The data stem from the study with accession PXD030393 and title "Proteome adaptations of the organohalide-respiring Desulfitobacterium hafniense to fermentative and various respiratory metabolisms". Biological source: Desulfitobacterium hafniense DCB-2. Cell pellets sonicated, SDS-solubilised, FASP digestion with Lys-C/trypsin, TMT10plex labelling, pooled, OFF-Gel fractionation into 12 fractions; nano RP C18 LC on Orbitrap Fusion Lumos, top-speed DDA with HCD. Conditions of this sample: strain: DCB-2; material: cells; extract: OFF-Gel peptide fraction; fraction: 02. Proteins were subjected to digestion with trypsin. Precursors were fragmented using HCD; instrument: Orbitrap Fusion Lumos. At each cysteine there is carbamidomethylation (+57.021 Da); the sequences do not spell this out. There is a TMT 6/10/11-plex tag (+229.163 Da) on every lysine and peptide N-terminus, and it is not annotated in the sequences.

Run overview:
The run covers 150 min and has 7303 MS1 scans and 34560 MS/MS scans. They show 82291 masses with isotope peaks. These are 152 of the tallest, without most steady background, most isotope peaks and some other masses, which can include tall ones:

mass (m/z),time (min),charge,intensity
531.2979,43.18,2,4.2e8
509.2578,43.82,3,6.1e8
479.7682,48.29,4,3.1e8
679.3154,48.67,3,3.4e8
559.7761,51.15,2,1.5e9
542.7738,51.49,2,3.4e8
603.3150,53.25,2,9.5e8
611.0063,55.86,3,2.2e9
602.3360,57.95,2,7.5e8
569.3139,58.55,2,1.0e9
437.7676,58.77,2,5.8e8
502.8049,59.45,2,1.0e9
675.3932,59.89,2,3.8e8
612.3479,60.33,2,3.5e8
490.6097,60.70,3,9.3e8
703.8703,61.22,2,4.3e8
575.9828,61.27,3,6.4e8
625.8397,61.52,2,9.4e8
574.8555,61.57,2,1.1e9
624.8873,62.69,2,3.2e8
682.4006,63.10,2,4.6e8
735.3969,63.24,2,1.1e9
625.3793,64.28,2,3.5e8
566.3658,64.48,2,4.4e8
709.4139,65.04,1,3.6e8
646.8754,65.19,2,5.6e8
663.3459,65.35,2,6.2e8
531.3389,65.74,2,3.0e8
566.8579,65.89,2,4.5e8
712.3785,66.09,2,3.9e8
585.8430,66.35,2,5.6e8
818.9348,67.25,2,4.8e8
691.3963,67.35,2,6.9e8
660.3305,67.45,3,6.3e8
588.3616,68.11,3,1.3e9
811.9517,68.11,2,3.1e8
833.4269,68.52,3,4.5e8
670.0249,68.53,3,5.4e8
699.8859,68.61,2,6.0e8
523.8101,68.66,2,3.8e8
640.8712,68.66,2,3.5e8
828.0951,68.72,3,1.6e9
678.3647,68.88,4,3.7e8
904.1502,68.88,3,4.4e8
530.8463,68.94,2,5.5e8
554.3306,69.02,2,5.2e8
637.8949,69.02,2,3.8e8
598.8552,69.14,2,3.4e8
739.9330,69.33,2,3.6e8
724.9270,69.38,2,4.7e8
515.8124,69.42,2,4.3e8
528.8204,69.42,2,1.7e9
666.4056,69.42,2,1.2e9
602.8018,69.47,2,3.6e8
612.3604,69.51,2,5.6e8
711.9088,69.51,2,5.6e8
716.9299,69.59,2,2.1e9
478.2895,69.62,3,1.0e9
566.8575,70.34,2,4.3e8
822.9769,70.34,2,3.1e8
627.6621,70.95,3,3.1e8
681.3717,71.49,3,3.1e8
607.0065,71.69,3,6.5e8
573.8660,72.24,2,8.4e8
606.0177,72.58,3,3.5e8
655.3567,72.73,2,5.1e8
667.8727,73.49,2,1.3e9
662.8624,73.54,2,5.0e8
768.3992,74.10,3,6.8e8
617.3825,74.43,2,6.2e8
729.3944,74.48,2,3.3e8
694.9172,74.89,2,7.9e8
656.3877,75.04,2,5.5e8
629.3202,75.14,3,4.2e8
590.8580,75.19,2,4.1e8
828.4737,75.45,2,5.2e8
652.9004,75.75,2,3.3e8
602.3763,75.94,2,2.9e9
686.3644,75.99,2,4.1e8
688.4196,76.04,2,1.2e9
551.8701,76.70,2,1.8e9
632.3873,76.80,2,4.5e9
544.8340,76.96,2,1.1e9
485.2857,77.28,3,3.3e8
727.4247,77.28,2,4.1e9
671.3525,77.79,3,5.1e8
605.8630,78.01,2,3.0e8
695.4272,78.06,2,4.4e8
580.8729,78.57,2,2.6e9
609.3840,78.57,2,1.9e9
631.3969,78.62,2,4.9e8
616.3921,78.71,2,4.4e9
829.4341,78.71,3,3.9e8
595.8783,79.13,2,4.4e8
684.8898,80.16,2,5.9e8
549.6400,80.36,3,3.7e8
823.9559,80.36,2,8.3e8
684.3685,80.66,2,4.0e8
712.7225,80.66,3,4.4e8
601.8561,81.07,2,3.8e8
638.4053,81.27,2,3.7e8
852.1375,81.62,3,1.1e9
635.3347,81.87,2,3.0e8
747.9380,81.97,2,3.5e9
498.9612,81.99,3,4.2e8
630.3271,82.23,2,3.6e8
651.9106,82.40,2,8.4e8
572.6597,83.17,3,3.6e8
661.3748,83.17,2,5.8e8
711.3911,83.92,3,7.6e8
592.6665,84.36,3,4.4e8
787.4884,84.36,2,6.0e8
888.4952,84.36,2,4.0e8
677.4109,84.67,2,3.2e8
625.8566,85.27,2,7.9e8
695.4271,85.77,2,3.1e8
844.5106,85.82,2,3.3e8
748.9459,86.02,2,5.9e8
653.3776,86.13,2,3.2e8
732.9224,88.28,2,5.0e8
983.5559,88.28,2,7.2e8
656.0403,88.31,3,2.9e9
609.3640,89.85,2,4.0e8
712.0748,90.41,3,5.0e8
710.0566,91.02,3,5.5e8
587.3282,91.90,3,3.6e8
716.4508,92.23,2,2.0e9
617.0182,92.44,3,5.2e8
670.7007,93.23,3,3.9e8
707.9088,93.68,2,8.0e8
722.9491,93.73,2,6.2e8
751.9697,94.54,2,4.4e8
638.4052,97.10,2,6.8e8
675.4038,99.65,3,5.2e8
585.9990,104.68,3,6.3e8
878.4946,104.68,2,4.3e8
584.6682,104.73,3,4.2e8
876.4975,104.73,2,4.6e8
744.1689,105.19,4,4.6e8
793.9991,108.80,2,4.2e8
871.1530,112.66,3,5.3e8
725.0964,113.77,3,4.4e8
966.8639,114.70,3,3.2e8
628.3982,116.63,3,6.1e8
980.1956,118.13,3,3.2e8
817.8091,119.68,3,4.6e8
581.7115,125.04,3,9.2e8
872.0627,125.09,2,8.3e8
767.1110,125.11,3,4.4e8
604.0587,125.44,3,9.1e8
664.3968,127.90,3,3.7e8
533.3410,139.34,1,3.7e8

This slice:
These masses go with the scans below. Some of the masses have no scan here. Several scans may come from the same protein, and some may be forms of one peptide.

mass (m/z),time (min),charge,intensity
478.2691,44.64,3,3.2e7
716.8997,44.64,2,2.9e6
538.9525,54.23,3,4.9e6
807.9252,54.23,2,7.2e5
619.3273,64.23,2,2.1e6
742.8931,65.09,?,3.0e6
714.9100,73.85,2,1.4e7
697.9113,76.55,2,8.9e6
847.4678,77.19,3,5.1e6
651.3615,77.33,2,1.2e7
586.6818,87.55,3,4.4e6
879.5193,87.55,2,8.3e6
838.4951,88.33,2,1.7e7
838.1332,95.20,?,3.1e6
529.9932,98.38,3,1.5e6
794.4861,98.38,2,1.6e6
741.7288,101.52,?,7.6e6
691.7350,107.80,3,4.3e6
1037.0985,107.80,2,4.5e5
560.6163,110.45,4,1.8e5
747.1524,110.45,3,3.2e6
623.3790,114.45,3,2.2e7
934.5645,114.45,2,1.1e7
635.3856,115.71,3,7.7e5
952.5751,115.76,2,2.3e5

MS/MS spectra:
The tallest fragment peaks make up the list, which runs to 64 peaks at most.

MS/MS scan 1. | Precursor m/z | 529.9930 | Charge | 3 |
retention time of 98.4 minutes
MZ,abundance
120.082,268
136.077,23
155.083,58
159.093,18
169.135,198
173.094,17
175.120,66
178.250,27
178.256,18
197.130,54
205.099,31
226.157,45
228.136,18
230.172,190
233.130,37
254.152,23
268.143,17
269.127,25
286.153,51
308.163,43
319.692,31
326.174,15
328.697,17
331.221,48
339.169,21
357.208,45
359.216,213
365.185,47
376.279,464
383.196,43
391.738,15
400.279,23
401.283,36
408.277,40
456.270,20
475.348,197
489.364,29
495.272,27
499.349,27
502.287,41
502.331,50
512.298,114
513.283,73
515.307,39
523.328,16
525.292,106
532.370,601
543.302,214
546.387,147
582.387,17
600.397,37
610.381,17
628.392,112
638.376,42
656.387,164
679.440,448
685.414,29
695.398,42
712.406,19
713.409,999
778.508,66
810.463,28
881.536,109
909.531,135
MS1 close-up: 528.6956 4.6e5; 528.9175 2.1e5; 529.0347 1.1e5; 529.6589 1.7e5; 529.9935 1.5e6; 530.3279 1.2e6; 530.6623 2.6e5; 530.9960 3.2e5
Best hit: EPSLGPVFGVK
Confidence: 0.99
Not ruled out: none
Marked peaks: 376.28 y1+, 475.35 y2+, 532.37 y3+, 679.44 y4+, 778.51 y5+, 359.22 b1+, 456.27 b2+, 543.30 b3+, 656.39 b4+, 713.41 b5+, 810.46 b6+, 909.53 b7+, 525.29 b3-H2O+, 638.38 b4-H2O+, 695.40 b5-H2O+, 331.22 a1+, 515.31 a3+, 628.39 a4+, 685.41 a5+, 881.54 a7+, 155.08 GP internal, 169.14 PV-CO internal, 197.13 PV internal, 205.10 FG internal, 254.15 GPV internal, 120.08 imm. F, 230.17 intact tag

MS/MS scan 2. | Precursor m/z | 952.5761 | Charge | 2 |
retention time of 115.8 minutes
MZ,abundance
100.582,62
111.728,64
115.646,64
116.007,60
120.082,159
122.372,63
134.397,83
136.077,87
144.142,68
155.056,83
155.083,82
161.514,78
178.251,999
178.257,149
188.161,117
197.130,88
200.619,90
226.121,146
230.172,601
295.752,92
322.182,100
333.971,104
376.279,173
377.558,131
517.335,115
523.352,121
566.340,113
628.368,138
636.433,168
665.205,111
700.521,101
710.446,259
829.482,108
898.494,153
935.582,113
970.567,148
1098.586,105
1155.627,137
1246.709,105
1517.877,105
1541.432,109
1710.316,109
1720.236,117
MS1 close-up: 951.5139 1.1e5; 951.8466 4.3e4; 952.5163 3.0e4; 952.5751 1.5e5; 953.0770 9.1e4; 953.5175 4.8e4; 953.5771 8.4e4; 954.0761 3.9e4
Best hit: GVNQLIDEGILFK
Confidence: 0.99
Not ruled out: none
Marked peaks: 376.28 y1+, 523.35 y2+, 636.43 y3+, 935.58 y6+, 628.37 b4+, 1155.63 b9+, 120.08 imm. F, 230.17 intact tag

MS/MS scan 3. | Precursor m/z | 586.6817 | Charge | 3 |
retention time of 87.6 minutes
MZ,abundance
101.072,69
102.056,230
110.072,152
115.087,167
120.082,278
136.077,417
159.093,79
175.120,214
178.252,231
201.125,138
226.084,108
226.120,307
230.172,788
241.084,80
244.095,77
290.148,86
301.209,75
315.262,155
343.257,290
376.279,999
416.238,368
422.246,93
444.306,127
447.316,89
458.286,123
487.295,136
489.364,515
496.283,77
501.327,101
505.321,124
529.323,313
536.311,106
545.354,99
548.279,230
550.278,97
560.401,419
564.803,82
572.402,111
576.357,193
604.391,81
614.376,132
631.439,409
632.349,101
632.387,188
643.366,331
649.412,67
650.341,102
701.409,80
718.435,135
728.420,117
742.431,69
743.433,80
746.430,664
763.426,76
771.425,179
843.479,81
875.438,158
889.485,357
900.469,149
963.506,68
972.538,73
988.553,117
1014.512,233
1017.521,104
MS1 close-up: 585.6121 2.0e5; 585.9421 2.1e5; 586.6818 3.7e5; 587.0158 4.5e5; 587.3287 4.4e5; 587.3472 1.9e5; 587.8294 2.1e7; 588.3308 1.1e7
Best hit: ADLNQENLAALK
Confidence: 0.99
Not ruled out: none
Marked peaks: 376.28 y1+, 489.36 y2+, 560.40 y3+, 631.44 y4+, 301.21 b1+, 416.24 b2+, 529.32 b3+, 643.37 b4+, 771.43 b5+, 900.47 b6+, 1014.51 b7+, 501.33 a3+, 743.43 a5+, 101.07 imm. Q, 102.06 imm. E, 230.17 intact tag

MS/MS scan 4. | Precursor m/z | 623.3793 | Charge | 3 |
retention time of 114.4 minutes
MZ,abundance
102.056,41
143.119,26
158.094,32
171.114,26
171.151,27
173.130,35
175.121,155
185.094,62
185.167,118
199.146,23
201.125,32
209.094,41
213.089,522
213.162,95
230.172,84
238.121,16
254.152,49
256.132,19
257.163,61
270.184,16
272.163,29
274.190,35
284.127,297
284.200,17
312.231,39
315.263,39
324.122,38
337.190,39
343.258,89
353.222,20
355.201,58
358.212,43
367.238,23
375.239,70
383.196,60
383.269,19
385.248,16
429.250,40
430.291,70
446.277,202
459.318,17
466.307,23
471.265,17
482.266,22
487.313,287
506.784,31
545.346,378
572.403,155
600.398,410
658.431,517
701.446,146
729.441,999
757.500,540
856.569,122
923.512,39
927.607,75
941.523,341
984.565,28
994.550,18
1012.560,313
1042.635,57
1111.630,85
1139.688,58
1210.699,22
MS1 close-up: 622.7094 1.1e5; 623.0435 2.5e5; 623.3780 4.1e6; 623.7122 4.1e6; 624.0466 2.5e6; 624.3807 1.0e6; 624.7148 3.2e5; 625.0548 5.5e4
Best hit: LSGLEPDAVVIVATVR
Confidence: 0.99
Not ruled out: none
Marked peaks: 175.12 y1+, 274.19 y2+, 375.24 y3+, 446.28 y4+, 545.35 y5+, 658.43 y6+, 757.50 y7+, 856.57 y8+, 927.61 y9+, 1042.64 y10+, 1139.69 y11+, 343.26 b1+, 430.29 b2+, 487.31 b3+, 600.40 b4+, 729.44 b5+, 941.52 b7+, 1012.56 b8+, 1111.63 b9+, 1210.70 b10+, 158.09 y1-NH3+, 257.16 y2-NH3+, 358.21 y3-NH3+, 429.25 y4-NH3+, 923.51 b7-H2O+, 994.55 b8-H2O+, 315.26 a1+, 459.32 a3+, 572.40 a4+, 701.45 a5+, 984.57 a8+, 143.12 GL-CO internal, 171.11 GL internal, 171.15 VV-CO internal, 173.13 TV-CO internal, 185.09 PD-CO internal, 185.17 VI-CO internal, 199.15 VV internal, 201.13 TV internal, 213.09 PD internal, 213.16 VI internal, 254.15 VAT-H2O internal, 270.18 AVV internal, 272.16 VAT internal, 284.13 PDA internal, 284.20 IVA internal, 312.23 VVI internal, 383.20 PDAV internal, 383.27 AVVI internal, 385.25 IVAT internal, 482.27 PDAVV internal, 102.06 imm. E, 230.17 intact tag

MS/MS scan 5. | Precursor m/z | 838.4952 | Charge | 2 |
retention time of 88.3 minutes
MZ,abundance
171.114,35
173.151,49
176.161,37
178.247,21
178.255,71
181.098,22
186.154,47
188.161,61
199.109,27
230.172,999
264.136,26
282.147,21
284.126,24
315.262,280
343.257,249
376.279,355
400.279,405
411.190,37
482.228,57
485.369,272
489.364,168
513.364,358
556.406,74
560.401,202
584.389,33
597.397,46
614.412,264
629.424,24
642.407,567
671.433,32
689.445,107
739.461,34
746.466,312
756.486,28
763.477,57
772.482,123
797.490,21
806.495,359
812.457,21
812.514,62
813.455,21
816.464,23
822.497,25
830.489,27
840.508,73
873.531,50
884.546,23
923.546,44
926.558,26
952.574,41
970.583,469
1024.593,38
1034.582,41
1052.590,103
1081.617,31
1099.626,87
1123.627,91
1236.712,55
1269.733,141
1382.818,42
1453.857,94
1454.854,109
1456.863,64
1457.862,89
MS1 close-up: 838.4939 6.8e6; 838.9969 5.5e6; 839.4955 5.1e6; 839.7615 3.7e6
Best hit: IGLEPTM(ox)EALK
Confidence: 0.99
Not ruled out: none
Marked peaks: 376.28 y1+, 489.36 y2+, 560.40 y3+, 689.45 y4+, 1034.58 y7+, 343.26 b1+, 400.28 b2+, 513.36 b3+, 642.41 b4+, 739.46 b5+, 840.51 b6+, 671.43 y4-H2O+, 772.48 y5-CH4SO+, 873.53 y6-CH4SO+, 970.58 y7-CH4SO+, 1099.63 y8-CH4SO+, 1269.73 y10-CH4SO+, 822.50 b6-H2O+, 923.55 b7-CH4SO+, 1052.59 b8-CH4SO+, 1123.63 b9-CH4SO+, 1236.71 b10-CH4SO+, 315.26 a1+, 485.37 a3+, 614.41 a4+, 812.51 a6+, 806.50 precursor-CH4SO++, 171.11 GL internal, 181.10 PT-H2O internal, 199.11 PT internal, 230.17 intact tag

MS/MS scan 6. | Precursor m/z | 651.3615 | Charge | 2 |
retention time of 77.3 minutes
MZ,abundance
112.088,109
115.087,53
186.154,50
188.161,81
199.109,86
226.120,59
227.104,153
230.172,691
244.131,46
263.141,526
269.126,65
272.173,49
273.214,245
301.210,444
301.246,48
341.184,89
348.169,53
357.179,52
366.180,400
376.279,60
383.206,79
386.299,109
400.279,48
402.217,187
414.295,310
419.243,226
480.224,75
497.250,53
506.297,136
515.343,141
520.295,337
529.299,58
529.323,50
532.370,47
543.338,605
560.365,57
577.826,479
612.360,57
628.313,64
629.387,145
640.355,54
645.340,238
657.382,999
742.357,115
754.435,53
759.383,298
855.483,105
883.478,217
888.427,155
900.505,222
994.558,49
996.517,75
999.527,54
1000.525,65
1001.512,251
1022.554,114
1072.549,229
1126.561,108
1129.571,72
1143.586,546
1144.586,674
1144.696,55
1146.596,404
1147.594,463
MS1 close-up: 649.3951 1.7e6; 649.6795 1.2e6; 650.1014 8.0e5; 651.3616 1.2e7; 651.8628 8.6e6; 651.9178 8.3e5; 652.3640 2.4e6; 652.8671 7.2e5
Best hit: no confident match

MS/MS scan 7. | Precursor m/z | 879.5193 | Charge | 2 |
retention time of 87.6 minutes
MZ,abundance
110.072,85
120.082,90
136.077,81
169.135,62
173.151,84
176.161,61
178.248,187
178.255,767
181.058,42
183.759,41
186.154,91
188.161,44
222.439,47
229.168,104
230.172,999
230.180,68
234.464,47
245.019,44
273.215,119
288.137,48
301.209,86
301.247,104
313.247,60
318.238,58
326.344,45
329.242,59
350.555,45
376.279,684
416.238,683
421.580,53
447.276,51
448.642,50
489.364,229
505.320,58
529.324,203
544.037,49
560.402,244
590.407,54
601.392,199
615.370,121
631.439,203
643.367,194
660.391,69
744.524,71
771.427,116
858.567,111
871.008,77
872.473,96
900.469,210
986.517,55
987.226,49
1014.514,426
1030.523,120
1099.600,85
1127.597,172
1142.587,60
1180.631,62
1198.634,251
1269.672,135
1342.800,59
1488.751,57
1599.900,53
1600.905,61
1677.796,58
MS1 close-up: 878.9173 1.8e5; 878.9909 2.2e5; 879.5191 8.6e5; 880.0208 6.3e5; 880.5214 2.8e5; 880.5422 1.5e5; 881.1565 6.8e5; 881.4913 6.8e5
Same neutral mass as scan 3, at another charge and at about the same time. Recurring here: that scan's b4+, b5+, b6+, b7+, y1+, y2+, y3+ and y4+.
Best hit: ADLNQENLAALK
Confidence: 0.99
Not ruled out: none
Marked peaks: 376.28 y1+, 489.36 y2+, 560.40 y3+, 631.44 y4+, 744.52 y5+, 858.57 y6+, 1342.80 y10+, 301.21 b1+, 416.24 b2+, 529.32 b3+, 643.37 b4+, 771.43 b5+, 900.47 b6+, 1014.51 b7+, 1127.60 b8+, 1198.63 b9+, 1269.67 b10+, 1180.63 b9-H2O+, 273.22 a1+, 615.37 a4+, 872.47 a6+, 986.52 a7+, 1099.60 a8+, 871.01 precursor-NH3++, 230.17 intact tag

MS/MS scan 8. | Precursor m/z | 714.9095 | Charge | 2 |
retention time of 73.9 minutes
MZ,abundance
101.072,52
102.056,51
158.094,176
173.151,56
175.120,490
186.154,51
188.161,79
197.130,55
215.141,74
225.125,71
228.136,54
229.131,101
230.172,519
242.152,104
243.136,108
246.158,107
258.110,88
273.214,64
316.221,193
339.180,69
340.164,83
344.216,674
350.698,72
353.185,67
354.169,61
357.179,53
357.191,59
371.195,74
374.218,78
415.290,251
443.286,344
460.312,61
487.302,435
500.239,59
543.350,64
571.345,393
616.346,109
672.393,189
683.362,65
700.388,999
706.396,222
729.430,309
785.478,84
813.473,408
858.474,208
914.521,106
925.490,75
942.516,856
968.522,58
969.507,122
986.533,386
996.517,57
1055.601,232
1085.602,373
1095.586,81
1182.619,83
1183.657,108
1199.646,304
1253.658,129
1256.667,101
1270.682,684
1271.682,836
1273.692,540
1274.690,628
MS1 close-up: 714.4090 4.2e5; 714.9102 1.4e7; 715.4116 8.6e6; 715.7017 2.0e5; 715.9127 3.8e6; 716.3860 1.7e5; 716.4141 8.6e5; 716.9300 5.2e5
Best hit: NVQEIELQAR
Confidence: 0.99
Not ruled out: none
Marked peaks: 175.12 y1+, 246.16 y2+, 374.22 y3+, 487.30 y4+, 616.35 y5+, 729.43 y6+, 858.47 y7+, 986.53 y8+, 1085.60 y9+, 344.22 b1+, 443.29 b2+, 571.35 b3+, 700.39 b4+, 813.47 b5+, 942.52 b6+, 1055.60 b7+, 1183.66 b8+, 158.09 y1-NH3+, 229.13 y2-NH3+, 357.19 y3-NH3+, 968.52 y8-H2O+, 969.51 y8-NH3+, 683.36 b4-NH3+, 925.49 b6-NH3+, 316.22 a1+, 415.29 a2+, 543.35 a3+, 672.39 a4+, 785.48 a5+, 914.52 a6+, 706.40 precursor-NH3++, 215.14 EI-CO internal, 225.13 EI-H2O internal, 228.14 VQ internal, 242.15 LQ internal, 243.14 EI internal, 258.11 QE internal, 353.19 QEI-H2O internal, 357.18 VQE internal, 371.20 QEI internal, 500.24 QEIE internal, 101.07 imm. Q, 102.06 imm. E, 230.17 intact tag

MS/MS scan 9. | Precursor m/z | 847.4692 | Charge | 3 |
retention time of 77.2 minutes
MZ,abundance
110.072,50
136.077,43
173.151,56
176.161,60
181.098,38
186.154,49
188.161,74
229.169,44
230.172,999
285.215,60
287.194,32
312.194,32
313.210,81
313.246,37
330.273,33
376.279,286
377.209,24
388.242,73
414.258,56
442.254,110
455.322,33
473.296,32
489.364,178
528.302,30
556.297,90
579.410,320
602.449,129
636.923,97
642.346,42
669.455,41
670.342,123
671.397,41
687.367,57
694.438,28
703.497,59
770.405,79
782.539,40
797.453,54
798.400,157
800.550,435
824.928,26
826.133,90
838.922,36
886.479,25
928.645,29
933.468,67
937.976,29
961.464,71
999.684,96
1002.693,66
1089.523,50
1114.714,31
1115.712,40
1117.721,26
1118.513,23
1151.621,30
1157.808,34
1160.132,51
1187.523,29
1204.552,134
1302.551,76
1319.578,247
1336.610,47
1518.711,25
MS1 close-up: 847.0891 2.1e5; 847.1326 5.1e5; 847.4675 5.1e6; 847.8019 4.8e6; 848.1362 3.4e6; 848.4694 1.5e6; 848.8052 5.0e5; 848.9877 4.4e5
Best hit: M(ox)ENNQYQDDKPTLLK
Confidence: 0.99
Not ruled out: none
Marked peaks: 376.28 y1+, 489.36 y2+, 602.45 y3+, 703.50 y4+, 800.55 y5+, 1157.81 y6+, 579.41 y6++, 636.92 y7++, 694.44 y8++, 377.21 b1+, 782.54 y5-H2O+, 442.25 b2-CH4SO+, 556.30 b3-CH4SO+, 670.34 b4-CH4SO+, 798.40 b5-CH4SO+, 1089.52 b7-CH4SO+, 1204.55 b8-CH4SO+, 1319.58 b9-CH4SO+, 961.46 b12-NH3++, 826.13 precursor-CH4SO+++, 312.19 PTL internal, 669.46 KPTL internal, 671.40 DKPT internal, 136.08 imm. Y, 230.17 intact tag

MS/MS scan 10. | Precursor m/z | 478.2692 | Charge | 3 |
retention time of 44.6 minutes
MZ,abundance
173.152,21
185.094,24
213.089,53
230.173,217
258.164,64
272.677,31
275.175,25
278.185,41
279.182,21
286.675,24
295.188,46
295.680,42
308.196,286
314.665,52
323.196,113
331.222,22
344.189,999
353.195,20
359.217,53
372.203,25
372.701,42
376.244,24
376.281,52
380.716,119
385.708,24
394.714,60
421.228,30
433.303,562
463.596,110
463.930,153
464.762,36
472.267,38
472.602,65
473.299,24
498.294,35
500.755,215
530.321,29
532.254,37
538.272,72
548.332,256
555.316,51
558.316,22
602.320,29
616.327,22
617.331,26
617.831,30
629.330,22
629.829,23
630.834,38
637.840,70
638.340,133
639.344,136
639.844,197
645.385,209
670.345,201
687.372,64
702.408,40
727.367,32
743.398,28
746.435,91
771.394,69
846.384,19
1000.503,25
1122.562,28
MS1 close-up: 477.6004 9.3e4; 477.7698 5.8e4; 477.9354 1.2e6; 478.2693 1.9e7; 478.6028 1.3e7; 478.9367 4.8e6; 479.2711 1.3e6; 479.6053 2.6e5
Best hit: ERGDTPDGK
Confidence: 0.99
Not ruled out: none
Marked peaks: 376.28 y1+, 433.30 y2+, 548.33 y3+, 645.39 y4+, 323.20 y4++, 746.44 y5+, 359.22 b1+, 258.16 b2++, 286.68 b3++, 687.37 b4+, 344.19 b4++, 394.71 b5++, 1000.50 b7+, 500.76 b7++, 530.32 y3-H2O+, 498.29 b2-NH3+, 555.32 b3-NH3+, 670.35 b4-NH3+, 771.39 b5-NH3+, 385.71 b5-H2O++, 331.22 a1+, 472.27 precursor-H2O+++, 185.09 PD-CO internal, 213.09 PD internal, 230.17 intact tag, 472.60 precursor-H2O+++ isotope

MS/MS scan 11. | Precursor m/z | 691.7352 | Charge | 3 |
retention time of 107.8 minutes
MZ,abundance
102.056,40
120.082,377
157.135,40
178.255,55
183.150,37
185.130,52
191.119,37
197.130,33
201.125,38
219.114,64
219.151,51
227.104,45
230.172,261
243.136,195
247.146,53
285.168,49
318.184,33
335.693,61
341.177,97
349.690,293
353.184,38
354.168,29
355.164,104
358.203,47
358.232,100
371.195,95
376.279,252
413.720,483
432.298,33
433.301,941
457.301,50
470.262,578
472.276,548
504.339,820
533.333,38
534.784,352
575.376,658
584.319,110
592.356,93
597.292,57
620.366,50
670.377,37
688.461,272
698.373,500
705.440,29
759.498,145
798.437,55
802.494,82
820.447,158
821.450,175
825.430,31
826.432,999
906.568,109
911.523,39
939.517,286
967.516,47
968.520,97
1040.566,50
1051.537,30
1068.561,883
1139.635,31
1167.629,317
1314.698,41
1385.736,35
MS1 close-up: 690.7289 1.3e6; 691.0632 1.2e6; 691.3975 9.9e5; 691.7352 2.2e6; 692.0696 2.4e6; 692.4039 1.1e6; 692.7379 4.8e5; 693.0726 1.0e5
Best hit: QNPEQLEVFALAAGK
Confidence: 0.99
Not ruled out: none
Marked peaks: 376.28 y1+, 433.30 y2+, 504.34 y3+, 575.38 y4+, 688.46 y5+, 759.50 y6+, 906.57 y7+, 358.23 b1+, 472.28 b2+, 698.37 b4+, 826.43 b5+, 939.52 b6+, 1068.56 b7+, 1167.63 b8+, 1314.70 b9+, 1385.74 b10+, 1051.54 b7-NH3+, 670.38 a4+, 798.44 a5+, 911.52 a6+, 1040.57 a7+, 1139.64 a8+, 157.14 AL-CO internal, 185.13 AL internal, 191.12 FA-CO internal, 219.11 FA internal, 219.15 VF-CO internal, 227.10 PE internal, 243.14 LE internal, 247.15 VF internal, 318.18 VFA internal, 353.18 EQL-H2O internal, 355.16 PEQ internal, 371.20 EQL internal, 470.26 QLEV internal, 597.29 PEQLE internal, 102.06 imm. E, 120.08 imm. F, 230.17 intact tag

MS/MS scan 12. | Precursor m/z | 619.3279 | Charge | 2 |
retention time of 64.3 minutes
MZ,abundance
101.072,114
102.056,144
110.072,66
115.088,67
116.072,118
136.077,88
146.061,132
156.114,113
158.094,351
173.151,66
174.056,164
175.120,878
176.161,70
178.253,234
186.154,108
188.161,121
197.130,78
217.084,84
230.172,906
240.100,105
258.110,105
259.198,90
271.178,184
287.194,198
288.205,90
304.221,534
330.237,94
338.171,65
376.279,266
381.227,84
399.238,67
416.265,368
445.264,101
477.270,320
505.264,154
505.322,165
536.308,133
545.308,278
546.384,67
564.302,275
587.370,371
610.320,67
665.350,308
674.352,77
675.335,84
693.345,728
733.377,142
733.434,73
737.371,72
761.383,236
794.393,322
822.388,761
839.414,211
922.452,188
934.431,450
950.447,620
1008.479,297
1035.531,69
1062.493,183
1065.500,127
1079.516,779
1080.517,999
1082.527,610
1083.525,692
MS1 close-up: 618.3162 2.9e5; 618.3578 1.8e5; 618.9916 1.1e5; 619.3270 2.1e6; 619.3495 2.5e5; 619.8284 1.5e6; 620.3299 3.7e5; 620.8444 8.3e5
Best hit: GW(kyn)SEEQLR
Confidence: 0.90
Not ruled out: none
Marked peaks: 175.12 y1+, 288.21 y2+, 416.27 y3+, 545.31 y4+, 674.35 y5+, 761.38 y6+, 287.19 b1+, 477.27 b2+, 564.30 b3+, 693.35 b4+, 822.39 b5+, 950.45 b6+, 158.09 y1-NH3+, 271.18 y2-NH3+, 399.24 y3-NH3+, 934.43 y7-NH3+, 675.34 b4-H2O+, 259.20 a1+, 536.31 a3+, 665.35 a4+, 794.39 a5+, 922.45 a6+, 610.32 precursor-H2O++, 101.07 imm. Q, 102.06 imm. E, 230.17 intact tag

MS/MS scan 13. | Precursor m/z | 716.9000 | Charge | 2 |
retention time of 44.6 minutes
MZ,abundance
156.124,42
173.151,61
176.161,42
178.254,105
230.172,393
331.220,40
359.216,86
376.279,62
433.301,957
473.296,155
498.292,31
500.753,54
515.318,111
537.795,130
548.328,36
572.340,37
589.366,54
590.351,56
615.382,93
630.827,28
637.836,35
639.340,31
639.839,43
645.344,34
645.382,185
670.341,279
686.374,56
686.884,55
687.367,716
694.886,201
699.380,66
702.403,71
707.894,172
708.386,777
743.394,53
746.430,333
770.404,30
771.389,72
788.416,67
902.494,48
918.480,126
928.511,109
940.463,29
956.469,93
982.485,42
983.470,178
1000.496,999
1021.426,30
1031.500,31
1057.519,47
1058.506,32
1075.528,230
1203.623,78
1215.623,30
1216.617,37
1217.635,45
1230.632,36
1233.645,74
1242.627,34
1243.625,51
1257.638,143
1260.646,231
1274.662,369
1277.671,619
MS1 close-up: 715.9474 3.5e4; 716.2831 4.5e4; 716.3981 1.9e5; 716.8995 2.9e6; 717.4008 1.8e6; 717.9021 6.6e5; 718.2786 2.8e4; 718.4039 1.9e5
The same neutral mass as scan 10, at another charge and at about the same time. Shared peaks include scan 10's b4+, b7+, b7++, y1+, y2+, y3+, y4+ and y5+.
Best hit: ERGDTPDGK
Confidence: 0.99
Not ruled out: none
Marked peaks: 376.28 y1+, 433.30 y2+, 548.33 y3+, 645.38 y4+, 746.43 y5+, 918.48 y7+, 537.80 y8++, 359.22 b1+, 515.32 b2+, 572.34 b3+, 687.37 b4+, 788.42 b5+, 1000.50 b7+, 500.75 b7++, 1057.52 b8+, 498.29 b2-NH3+, 670.34 b4-NH3+, 770.40 b5-H2O+, 771.39 b5-NH3+, 982.49 b7-H2O+, 983.47 b7-NH3+, 331.22 a1+, 707.89 precursor-H2O++, 708.39 precursor-NH3++, 230.17 intact tag

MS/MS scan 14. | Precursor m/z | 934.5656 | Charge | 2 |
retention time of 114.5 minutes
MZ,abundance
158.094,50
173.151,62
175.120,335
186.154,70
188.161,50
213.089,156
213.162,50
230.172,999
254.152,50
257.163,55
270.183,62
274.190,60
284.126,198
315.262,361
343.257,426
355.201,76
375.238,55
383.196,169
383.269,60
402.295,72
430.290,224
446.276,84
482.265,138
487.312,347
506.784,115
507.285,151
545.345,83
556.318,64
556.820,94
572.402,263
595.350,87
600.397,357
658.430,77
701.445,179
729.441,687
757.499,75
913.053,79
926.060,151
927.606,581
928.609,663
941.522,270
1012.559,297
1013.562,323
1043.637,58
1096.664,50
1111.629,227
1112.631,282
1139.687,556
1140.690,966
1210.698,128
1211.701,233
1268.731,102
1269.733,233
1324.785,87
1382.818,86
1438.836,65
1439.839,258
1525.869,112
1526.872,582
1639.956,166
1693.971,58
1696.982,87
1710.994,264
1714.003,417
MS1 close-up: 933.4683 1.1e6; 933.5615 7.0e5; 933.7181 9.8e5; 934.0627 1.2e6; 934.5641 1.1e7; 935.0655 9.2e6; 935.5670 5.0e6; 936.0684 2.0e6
Same neutral mass as scan 4, in a different charge state and at about the same time. Recurring here: that scan's y2+, y3+, y4+, y5+, y6+, y7+, y9+ and y11+.
Best hit: LSGLEPDAVVIVATVR
Confidence: 0.99
Not ruled out: none
Marked peaks: 175.12 y1+, 274.19 y2+, 375.24 y3+, 446.28 y4+, 545.35 y5+, 658.43 y6+, 757.50 y7+, 927.61 y9+, 1139.69 y11+, 1268.73 y12+, 1438.84 y14+, 1525.87 y15+, 343.26 b1+, 430.29 b2+, 487.31 b3+, 600.40 b4+, 729.44 b5+, 941.52 b7+, 1012.56 b8+, 1111.63 b9+, 1210.70 b10+, 158.09 y1-NH3+, 257.16 y2-NH3+, 315.26 a1+, 402.30 a2+, 572.40 a4+, 701.45 a5+, 213.09 PD internal, 213.16 VI internal, 270.18 AVV internal, 284.13 PDA internal, 383.20 PDAV internal, 383.27 AVVI internal, 482.27 PDAVV internal, 595.35 PDAVVI internal, 230.17 intact tag, 928.61 y9+ isotope, 1013.56 b8+ isotope, 1112.63 b9+ isotope

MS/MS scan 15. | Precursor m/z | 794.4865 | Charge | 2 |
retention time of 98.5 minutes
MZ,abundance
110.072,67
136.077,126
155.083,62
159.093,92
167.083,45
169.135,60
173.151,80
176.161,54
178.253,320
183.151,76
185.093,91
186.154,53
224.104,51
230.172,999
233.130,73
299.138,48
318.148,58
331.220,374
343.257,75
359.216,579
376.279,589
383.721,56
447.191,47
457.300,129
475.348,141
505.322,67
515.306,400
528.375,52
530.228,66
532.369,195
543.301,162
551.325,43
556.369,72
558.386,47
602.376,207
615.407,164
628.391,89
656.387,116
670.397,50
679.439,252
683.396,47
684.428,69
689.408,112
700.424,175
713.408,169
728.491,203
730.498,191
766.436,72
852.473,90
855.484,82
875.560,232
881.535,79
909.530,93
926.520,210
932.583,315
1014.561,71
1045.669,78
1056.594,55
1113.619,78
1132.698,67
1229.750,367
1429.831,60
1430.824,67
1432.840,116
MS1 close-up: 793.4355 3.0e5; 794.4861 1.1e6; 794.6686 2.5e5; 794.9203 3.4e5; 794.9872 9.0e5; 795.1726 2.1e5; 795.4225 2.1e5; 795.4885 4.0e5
Same neutral mass as scan 1, in a different charge state and at about the same time. Shared peaks include scan 1's b3+, b4+, b5+, b7+, y1+, y2+, y3+ and y4+.
Best hit: EPSLGPVFGVK
Confidence: 0.99
Not ruled out: none
Marked peaks: 376.28 y1+, 475.35 y2+, 532.37 y3+, 679.44 y4+, 875.56 y6+, 932.58 y7+, 1045.67 y8+, 1132.70 y9+, 1229.75 y10+, 359.22 b1+, 543.30 b3+, 656.39 b4+, 713.41 b5+, 909.53 b7+, 1056.59 b8+, 1113.62 b9+, 331.22 a1+, 515.31 a3+, 628.39 a4+, 881.54 a7+, 155.08 GP internal, 167.08 PS-H2O internal, 185.09 PS internal, 551.33 PSLGPV internal, 230.17 intact tag

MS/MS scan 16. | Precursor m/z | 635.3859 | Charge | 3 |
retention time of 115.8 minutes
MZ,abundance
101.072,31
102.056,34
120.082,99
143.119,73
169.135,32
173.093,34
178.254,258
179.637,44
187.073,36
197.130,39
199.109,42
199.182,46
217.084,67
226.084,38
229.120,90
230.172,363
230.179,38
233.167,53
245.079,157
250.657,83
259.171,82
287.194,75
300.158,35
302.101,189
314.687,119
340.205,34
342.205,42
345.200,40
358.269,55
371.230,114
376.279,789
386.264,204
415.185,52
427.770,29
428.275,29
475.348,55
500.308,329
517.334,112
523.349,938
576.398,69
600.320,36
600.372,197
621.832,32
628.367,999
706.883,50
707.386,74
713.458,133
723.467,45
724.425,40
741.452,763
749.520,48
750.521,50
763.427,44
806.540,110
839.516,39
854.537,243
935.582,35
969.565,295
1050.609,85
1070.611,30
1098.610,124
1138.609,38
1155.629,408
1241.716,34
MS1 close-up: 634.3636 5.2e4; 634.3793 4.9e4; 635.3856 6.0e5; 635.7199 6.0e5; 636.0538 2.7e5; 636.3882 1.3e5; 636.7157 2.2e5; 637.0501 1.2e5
Same neutral mass as scan 2, in a different charge state and at about the same time. The peaks in common include scan 2's b4+, b9+, y1+, y2+ and y6+.
Best hit: GVNQLIDEGILFK
Confidence: 0.99
Not ruled out: none
Marked peaks: 376.28 y1+, 523.35 y2+, 749.52 y4+, 806.54 y5+, 935.58 y6+, 1050.61 y7+, 287.19 b1+, 386.26 b2+, 500.31 b3+, 628.37 b4+, 741.45 b5+, 854.54 b6+, 969.57 b7+, 1098.61 b8+, 1155.63 b9+, 724.43 b5-NH3+, 1138.61 b9-NH3+, 358.27 a2+, 600.37 a4+, 713.46 a5+, 1070.61 a8+, 187.07 EG internal, 217.08 DE-CO internal, 229.12 ID internal, 245.08 DE internal, 300.16 EGI internal, 302.10 DEG internal, 342.21 LID internal, 415.19 IDEG internal, 101.07 imm. Q, 102.06 imm. E, 120.08 imm. F, 230.17 intact tag

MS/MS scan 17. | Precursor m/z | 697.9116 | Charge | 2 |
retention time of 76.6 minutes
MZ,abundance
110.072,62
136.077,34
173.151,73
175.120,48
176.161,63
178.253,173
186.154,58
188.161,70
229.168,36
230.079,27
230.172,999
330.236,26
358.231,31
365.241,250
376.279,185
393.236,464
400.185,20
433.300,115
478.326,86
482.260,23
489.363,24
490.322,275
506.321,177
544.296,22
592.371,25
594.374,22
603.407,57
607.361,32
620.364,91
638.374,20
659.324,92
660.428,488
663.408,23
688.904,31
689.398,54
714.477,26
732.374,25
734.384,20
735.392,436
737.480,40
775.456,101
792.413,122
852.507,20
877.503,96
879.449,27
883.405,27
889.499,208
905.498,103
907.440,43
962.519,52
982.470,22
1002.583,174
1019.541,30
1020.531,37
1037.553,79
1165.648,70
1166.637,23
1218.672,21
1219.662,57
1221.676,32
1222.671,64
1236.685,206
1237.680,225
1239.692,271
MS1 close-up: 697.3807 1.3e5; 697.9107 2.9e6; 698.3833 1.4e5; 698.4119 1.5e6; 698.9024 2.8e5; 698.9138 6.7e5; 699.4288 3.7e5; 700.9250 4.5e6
Best hit: YINDGLGGK
Confidence: 0.99
Not ruled out: none
Marked peaks: 376.28 y1+, 433.30 y2+, 490.32 y3+, 603.41 y4+, 660.43 y5+, 775.46 y6+, 889.50 y7+, 1002.58 y8+, 393.24 b1+, 506.32 b2+, 620.36 b3+, 735.39 b4+, 792.41 b5+, 905.50 b6+, 962.52 b7+, 1019.54 b8+, 365.24 a1+, 478.33 a2+, 592.37 a3+, 877.50 a6+, 688.90 precursor-H2O++, 689.40 precursor-NH3++, 230.08 ND internal, 400.19 INDG internal, 136.08 imm. Y, 230.17 intact tag
Another precursor seems to contribute: QGEDTFLK (2+, m/z 698.40): 489.36 y2+, 544.30 b3+, 659.32 b4+, 737.48 y4+, 852.51 y5+, 907.44 b6+, 1020.53 b7+

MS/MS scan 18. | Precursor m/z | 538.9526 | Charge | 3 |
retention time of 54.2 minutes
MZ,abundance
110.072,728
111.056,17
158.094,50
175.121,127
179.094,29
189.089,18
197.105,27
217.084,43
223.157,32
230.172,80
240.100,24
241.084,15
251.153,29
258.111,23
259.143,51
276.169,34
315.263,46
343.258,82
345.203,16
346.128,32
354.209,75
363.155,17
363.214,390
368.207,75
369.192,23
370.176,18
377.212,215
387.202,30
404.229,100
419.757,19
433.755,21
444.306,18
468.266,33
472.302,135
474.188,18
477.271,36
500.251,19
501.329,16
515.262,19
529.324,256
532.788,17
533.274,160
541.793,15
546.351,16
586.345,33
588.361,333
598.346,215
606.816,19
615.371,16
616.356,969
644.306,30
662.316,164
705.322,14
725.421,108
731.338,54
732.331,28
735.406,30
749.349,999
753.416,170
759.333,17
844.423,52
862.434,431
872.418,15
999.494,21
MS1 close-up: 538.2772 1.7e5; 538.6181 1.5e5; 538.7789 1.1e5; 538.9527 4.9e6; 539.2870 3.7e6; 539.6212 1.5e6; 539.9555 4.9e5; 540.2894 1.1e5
Best hit: IEGSHLSEEQTR
Confidence: 0.99
Not ruled out: none
Marked peaks: 175.12 y1+, 276.17 y2+, 404.23 y3+, 533.27 y4+, 662.32 y5+, 749.35 y6+, 862.43 y7+, 999.49 y8+, 500.25 y8++, 343.26 b1+, 472.30 b2+, 529.32 b3+, 616.36 b4+, 753.42 b5+, 377.21 b5++, 433.76 b6++, 477.27 b7++, 541.79 b8++, 158.09 y1-NH3+, 259.14 y2-NH3+, 387.20 y3-NH3+, 515.26 y4-H2O+, 644.31 y5-H2O+, 731.34 y6-H2O+, 844.42 y7-H2O+, 598.35 b4-H2O+, 735.41 b5-H2O+, 368.21 b5-H2O++, 468.27 b7-H2O++, 532.79 b8-H2O++, 315.26 a1+, 444.31 a2+, 501.33 a3+, 588.36 a4+, 725.42 a5+, 189.09 SE-CO internal, 217.08 SE internal, 223.16 HL-CO internal, 240.10 EQ-H2O internal, 251.15 HL internal, 258.11 EQ internal, 346.13 SEE internal, 474.19 SEEQ internal, 110.07 imm. H, 230.17 intact tag

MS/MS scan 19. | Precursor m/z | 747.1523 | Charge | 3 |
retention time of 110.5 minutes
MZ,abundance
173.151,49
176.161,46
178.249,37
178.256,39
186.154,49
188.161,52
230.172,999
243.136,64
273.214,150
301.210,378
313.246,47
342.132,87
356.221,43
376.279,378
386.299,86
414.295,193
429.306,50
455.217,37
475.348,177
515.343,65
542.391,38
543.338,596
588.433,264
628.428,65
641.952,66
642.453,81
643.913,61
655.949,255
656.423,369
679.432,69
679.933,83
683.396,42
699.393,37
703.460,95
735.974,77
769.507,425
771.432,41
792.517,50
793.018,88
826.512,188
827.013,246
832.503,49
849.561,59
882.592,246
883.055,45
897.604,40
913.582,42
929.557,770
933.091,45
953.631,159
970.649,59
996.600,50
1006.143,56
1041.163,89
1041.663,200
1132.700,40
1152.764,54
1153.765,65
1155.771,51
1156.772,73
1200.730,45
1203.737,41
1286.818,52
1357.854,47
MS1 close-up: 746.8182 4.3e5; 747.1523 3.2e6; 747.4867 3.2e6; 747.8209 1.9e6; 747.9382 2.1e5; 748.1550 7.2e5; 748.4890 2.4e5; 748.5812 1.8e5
Best hit: AIEIILAKPEDIVK
Confidence: 0.99
Not ruled out: none
Marked peaks: 376.28 y1+, 475.35 y2+, 588.43 y3+, 703.46 y4+, 832.50 y5+, 929.56 y6+, 1286.82 y7+, 643.91 y7++, 1357.85 y8+, 679.43 y8++, 735.97 y9++, 792.52 y10++, 913.58 y12++, 301.21 b1+, 414.30 b2+, 543.34 b3+, 656.42 b4+, 769.51 b5+, 882.59 b6+, 953.63 b7+, 655.95 b8++, 826.51 b11++, 883.06 b12++, 273.21 a1+, 386.30 a2+, 515.34 a3+, 628.43 a4+, 243.14 IE internal, 342.13 PED internal, 356.22 IEI internal, 429.31 AK internal, 455.22 PEDI internal, 542.39 LAK internal, 699.39 KPED internal, 230.17 intact tag, 679.93 y8++ isotope, 793.02 y10++ isotope, 827.01 b11++ isotope

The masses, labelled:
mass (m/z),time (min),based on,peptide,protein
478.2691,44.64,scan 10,ERGDTPDGK,a variant or close relative of fhs2
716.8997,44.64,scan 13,ERGDTPDGK,a variant or close relative of fhs2
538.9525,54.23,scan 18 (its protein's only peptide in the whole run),IEGSHLSEEQTR,Filamentation induced by cAMP protein Fic (B8FQH3) (rests on one peptide)
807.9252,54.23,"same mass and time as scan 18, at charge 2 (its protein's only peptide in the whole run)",IEGSHLSEEQTR,Filamentation induced by cAMP protein Fic (B8FQH3) (rests on one peptide)
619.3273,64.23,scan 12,GW(kyn)SEEQLR,dxr
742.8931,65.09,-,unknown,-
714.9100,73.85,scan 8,NVQEIELQAR,dxr
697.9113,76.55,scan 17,YINDGLGGK,fhs2
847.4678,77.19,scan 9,M(ox)ENNQYQDDKPTLLK,EcsC family protein (B8FV54)
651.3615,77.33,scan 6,unknown,-
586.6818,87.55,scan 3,ADLNQENLAALK,fhs2
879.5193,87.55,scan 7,ADLNQENLAALK,fhs2
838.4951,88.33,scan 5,IGLEPTM(ox)EALK,dxr
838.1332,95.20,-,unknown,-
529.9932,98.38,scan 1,EPSLGPVFGVK,fhs2
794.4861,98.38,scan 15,EPSLGPVFGVK,fhs2
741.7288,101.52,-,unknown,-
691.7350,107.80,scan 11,QNPEQLEVFALAAGK,dxr
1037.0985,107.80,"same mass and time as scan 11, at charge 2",QNPEQLEVFALAAGK,dxr
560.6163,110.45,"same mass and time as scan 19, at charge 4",AIEIILAKPEDIVK,EcsC family protein (B8FV54)
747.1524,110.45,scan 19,AIEIILAKPEDIVK,EcsC family protein (B8FV54)
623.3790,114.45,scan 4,LSGLEPDAVVIVATVR,fhs2
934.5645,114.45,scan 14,LSGLEPDAVVIVATVR,fhs2
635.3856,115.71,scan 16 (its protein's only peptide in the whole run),GVNQLIDEGILFK,"Transcriptional regulator, GntR family (B8FYX4) (rests on one peptide)"
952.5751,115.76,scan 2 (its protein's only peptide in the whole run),GVNQLIDEGILFK,"Transcriptional regulator, GntR family (B8FYX4) (rests on one peptide)"

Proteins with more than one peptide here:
- Scans 1, 3, 4, 7, 10, 13, 14, 15 and 17: 5 peptides of Formate--tetrahydrofolate ligase 2 (fhs2, Q24ZZ8) or of its close relatives.
- Scans 5, 8, 11 and 12: 4 peptides of 1-deoxy-D-xylulose 5-phosphate reductoisomerase (dxr, B8FR31). These scans cover residues 23-47, 103-113 and 179-186 of its 381 residues.
- Scans 9 and 19: 2 peptides of EcsC family protein (Dhaf_0635, B8FV54). These scans cover residues 1-29 of its 223 residues.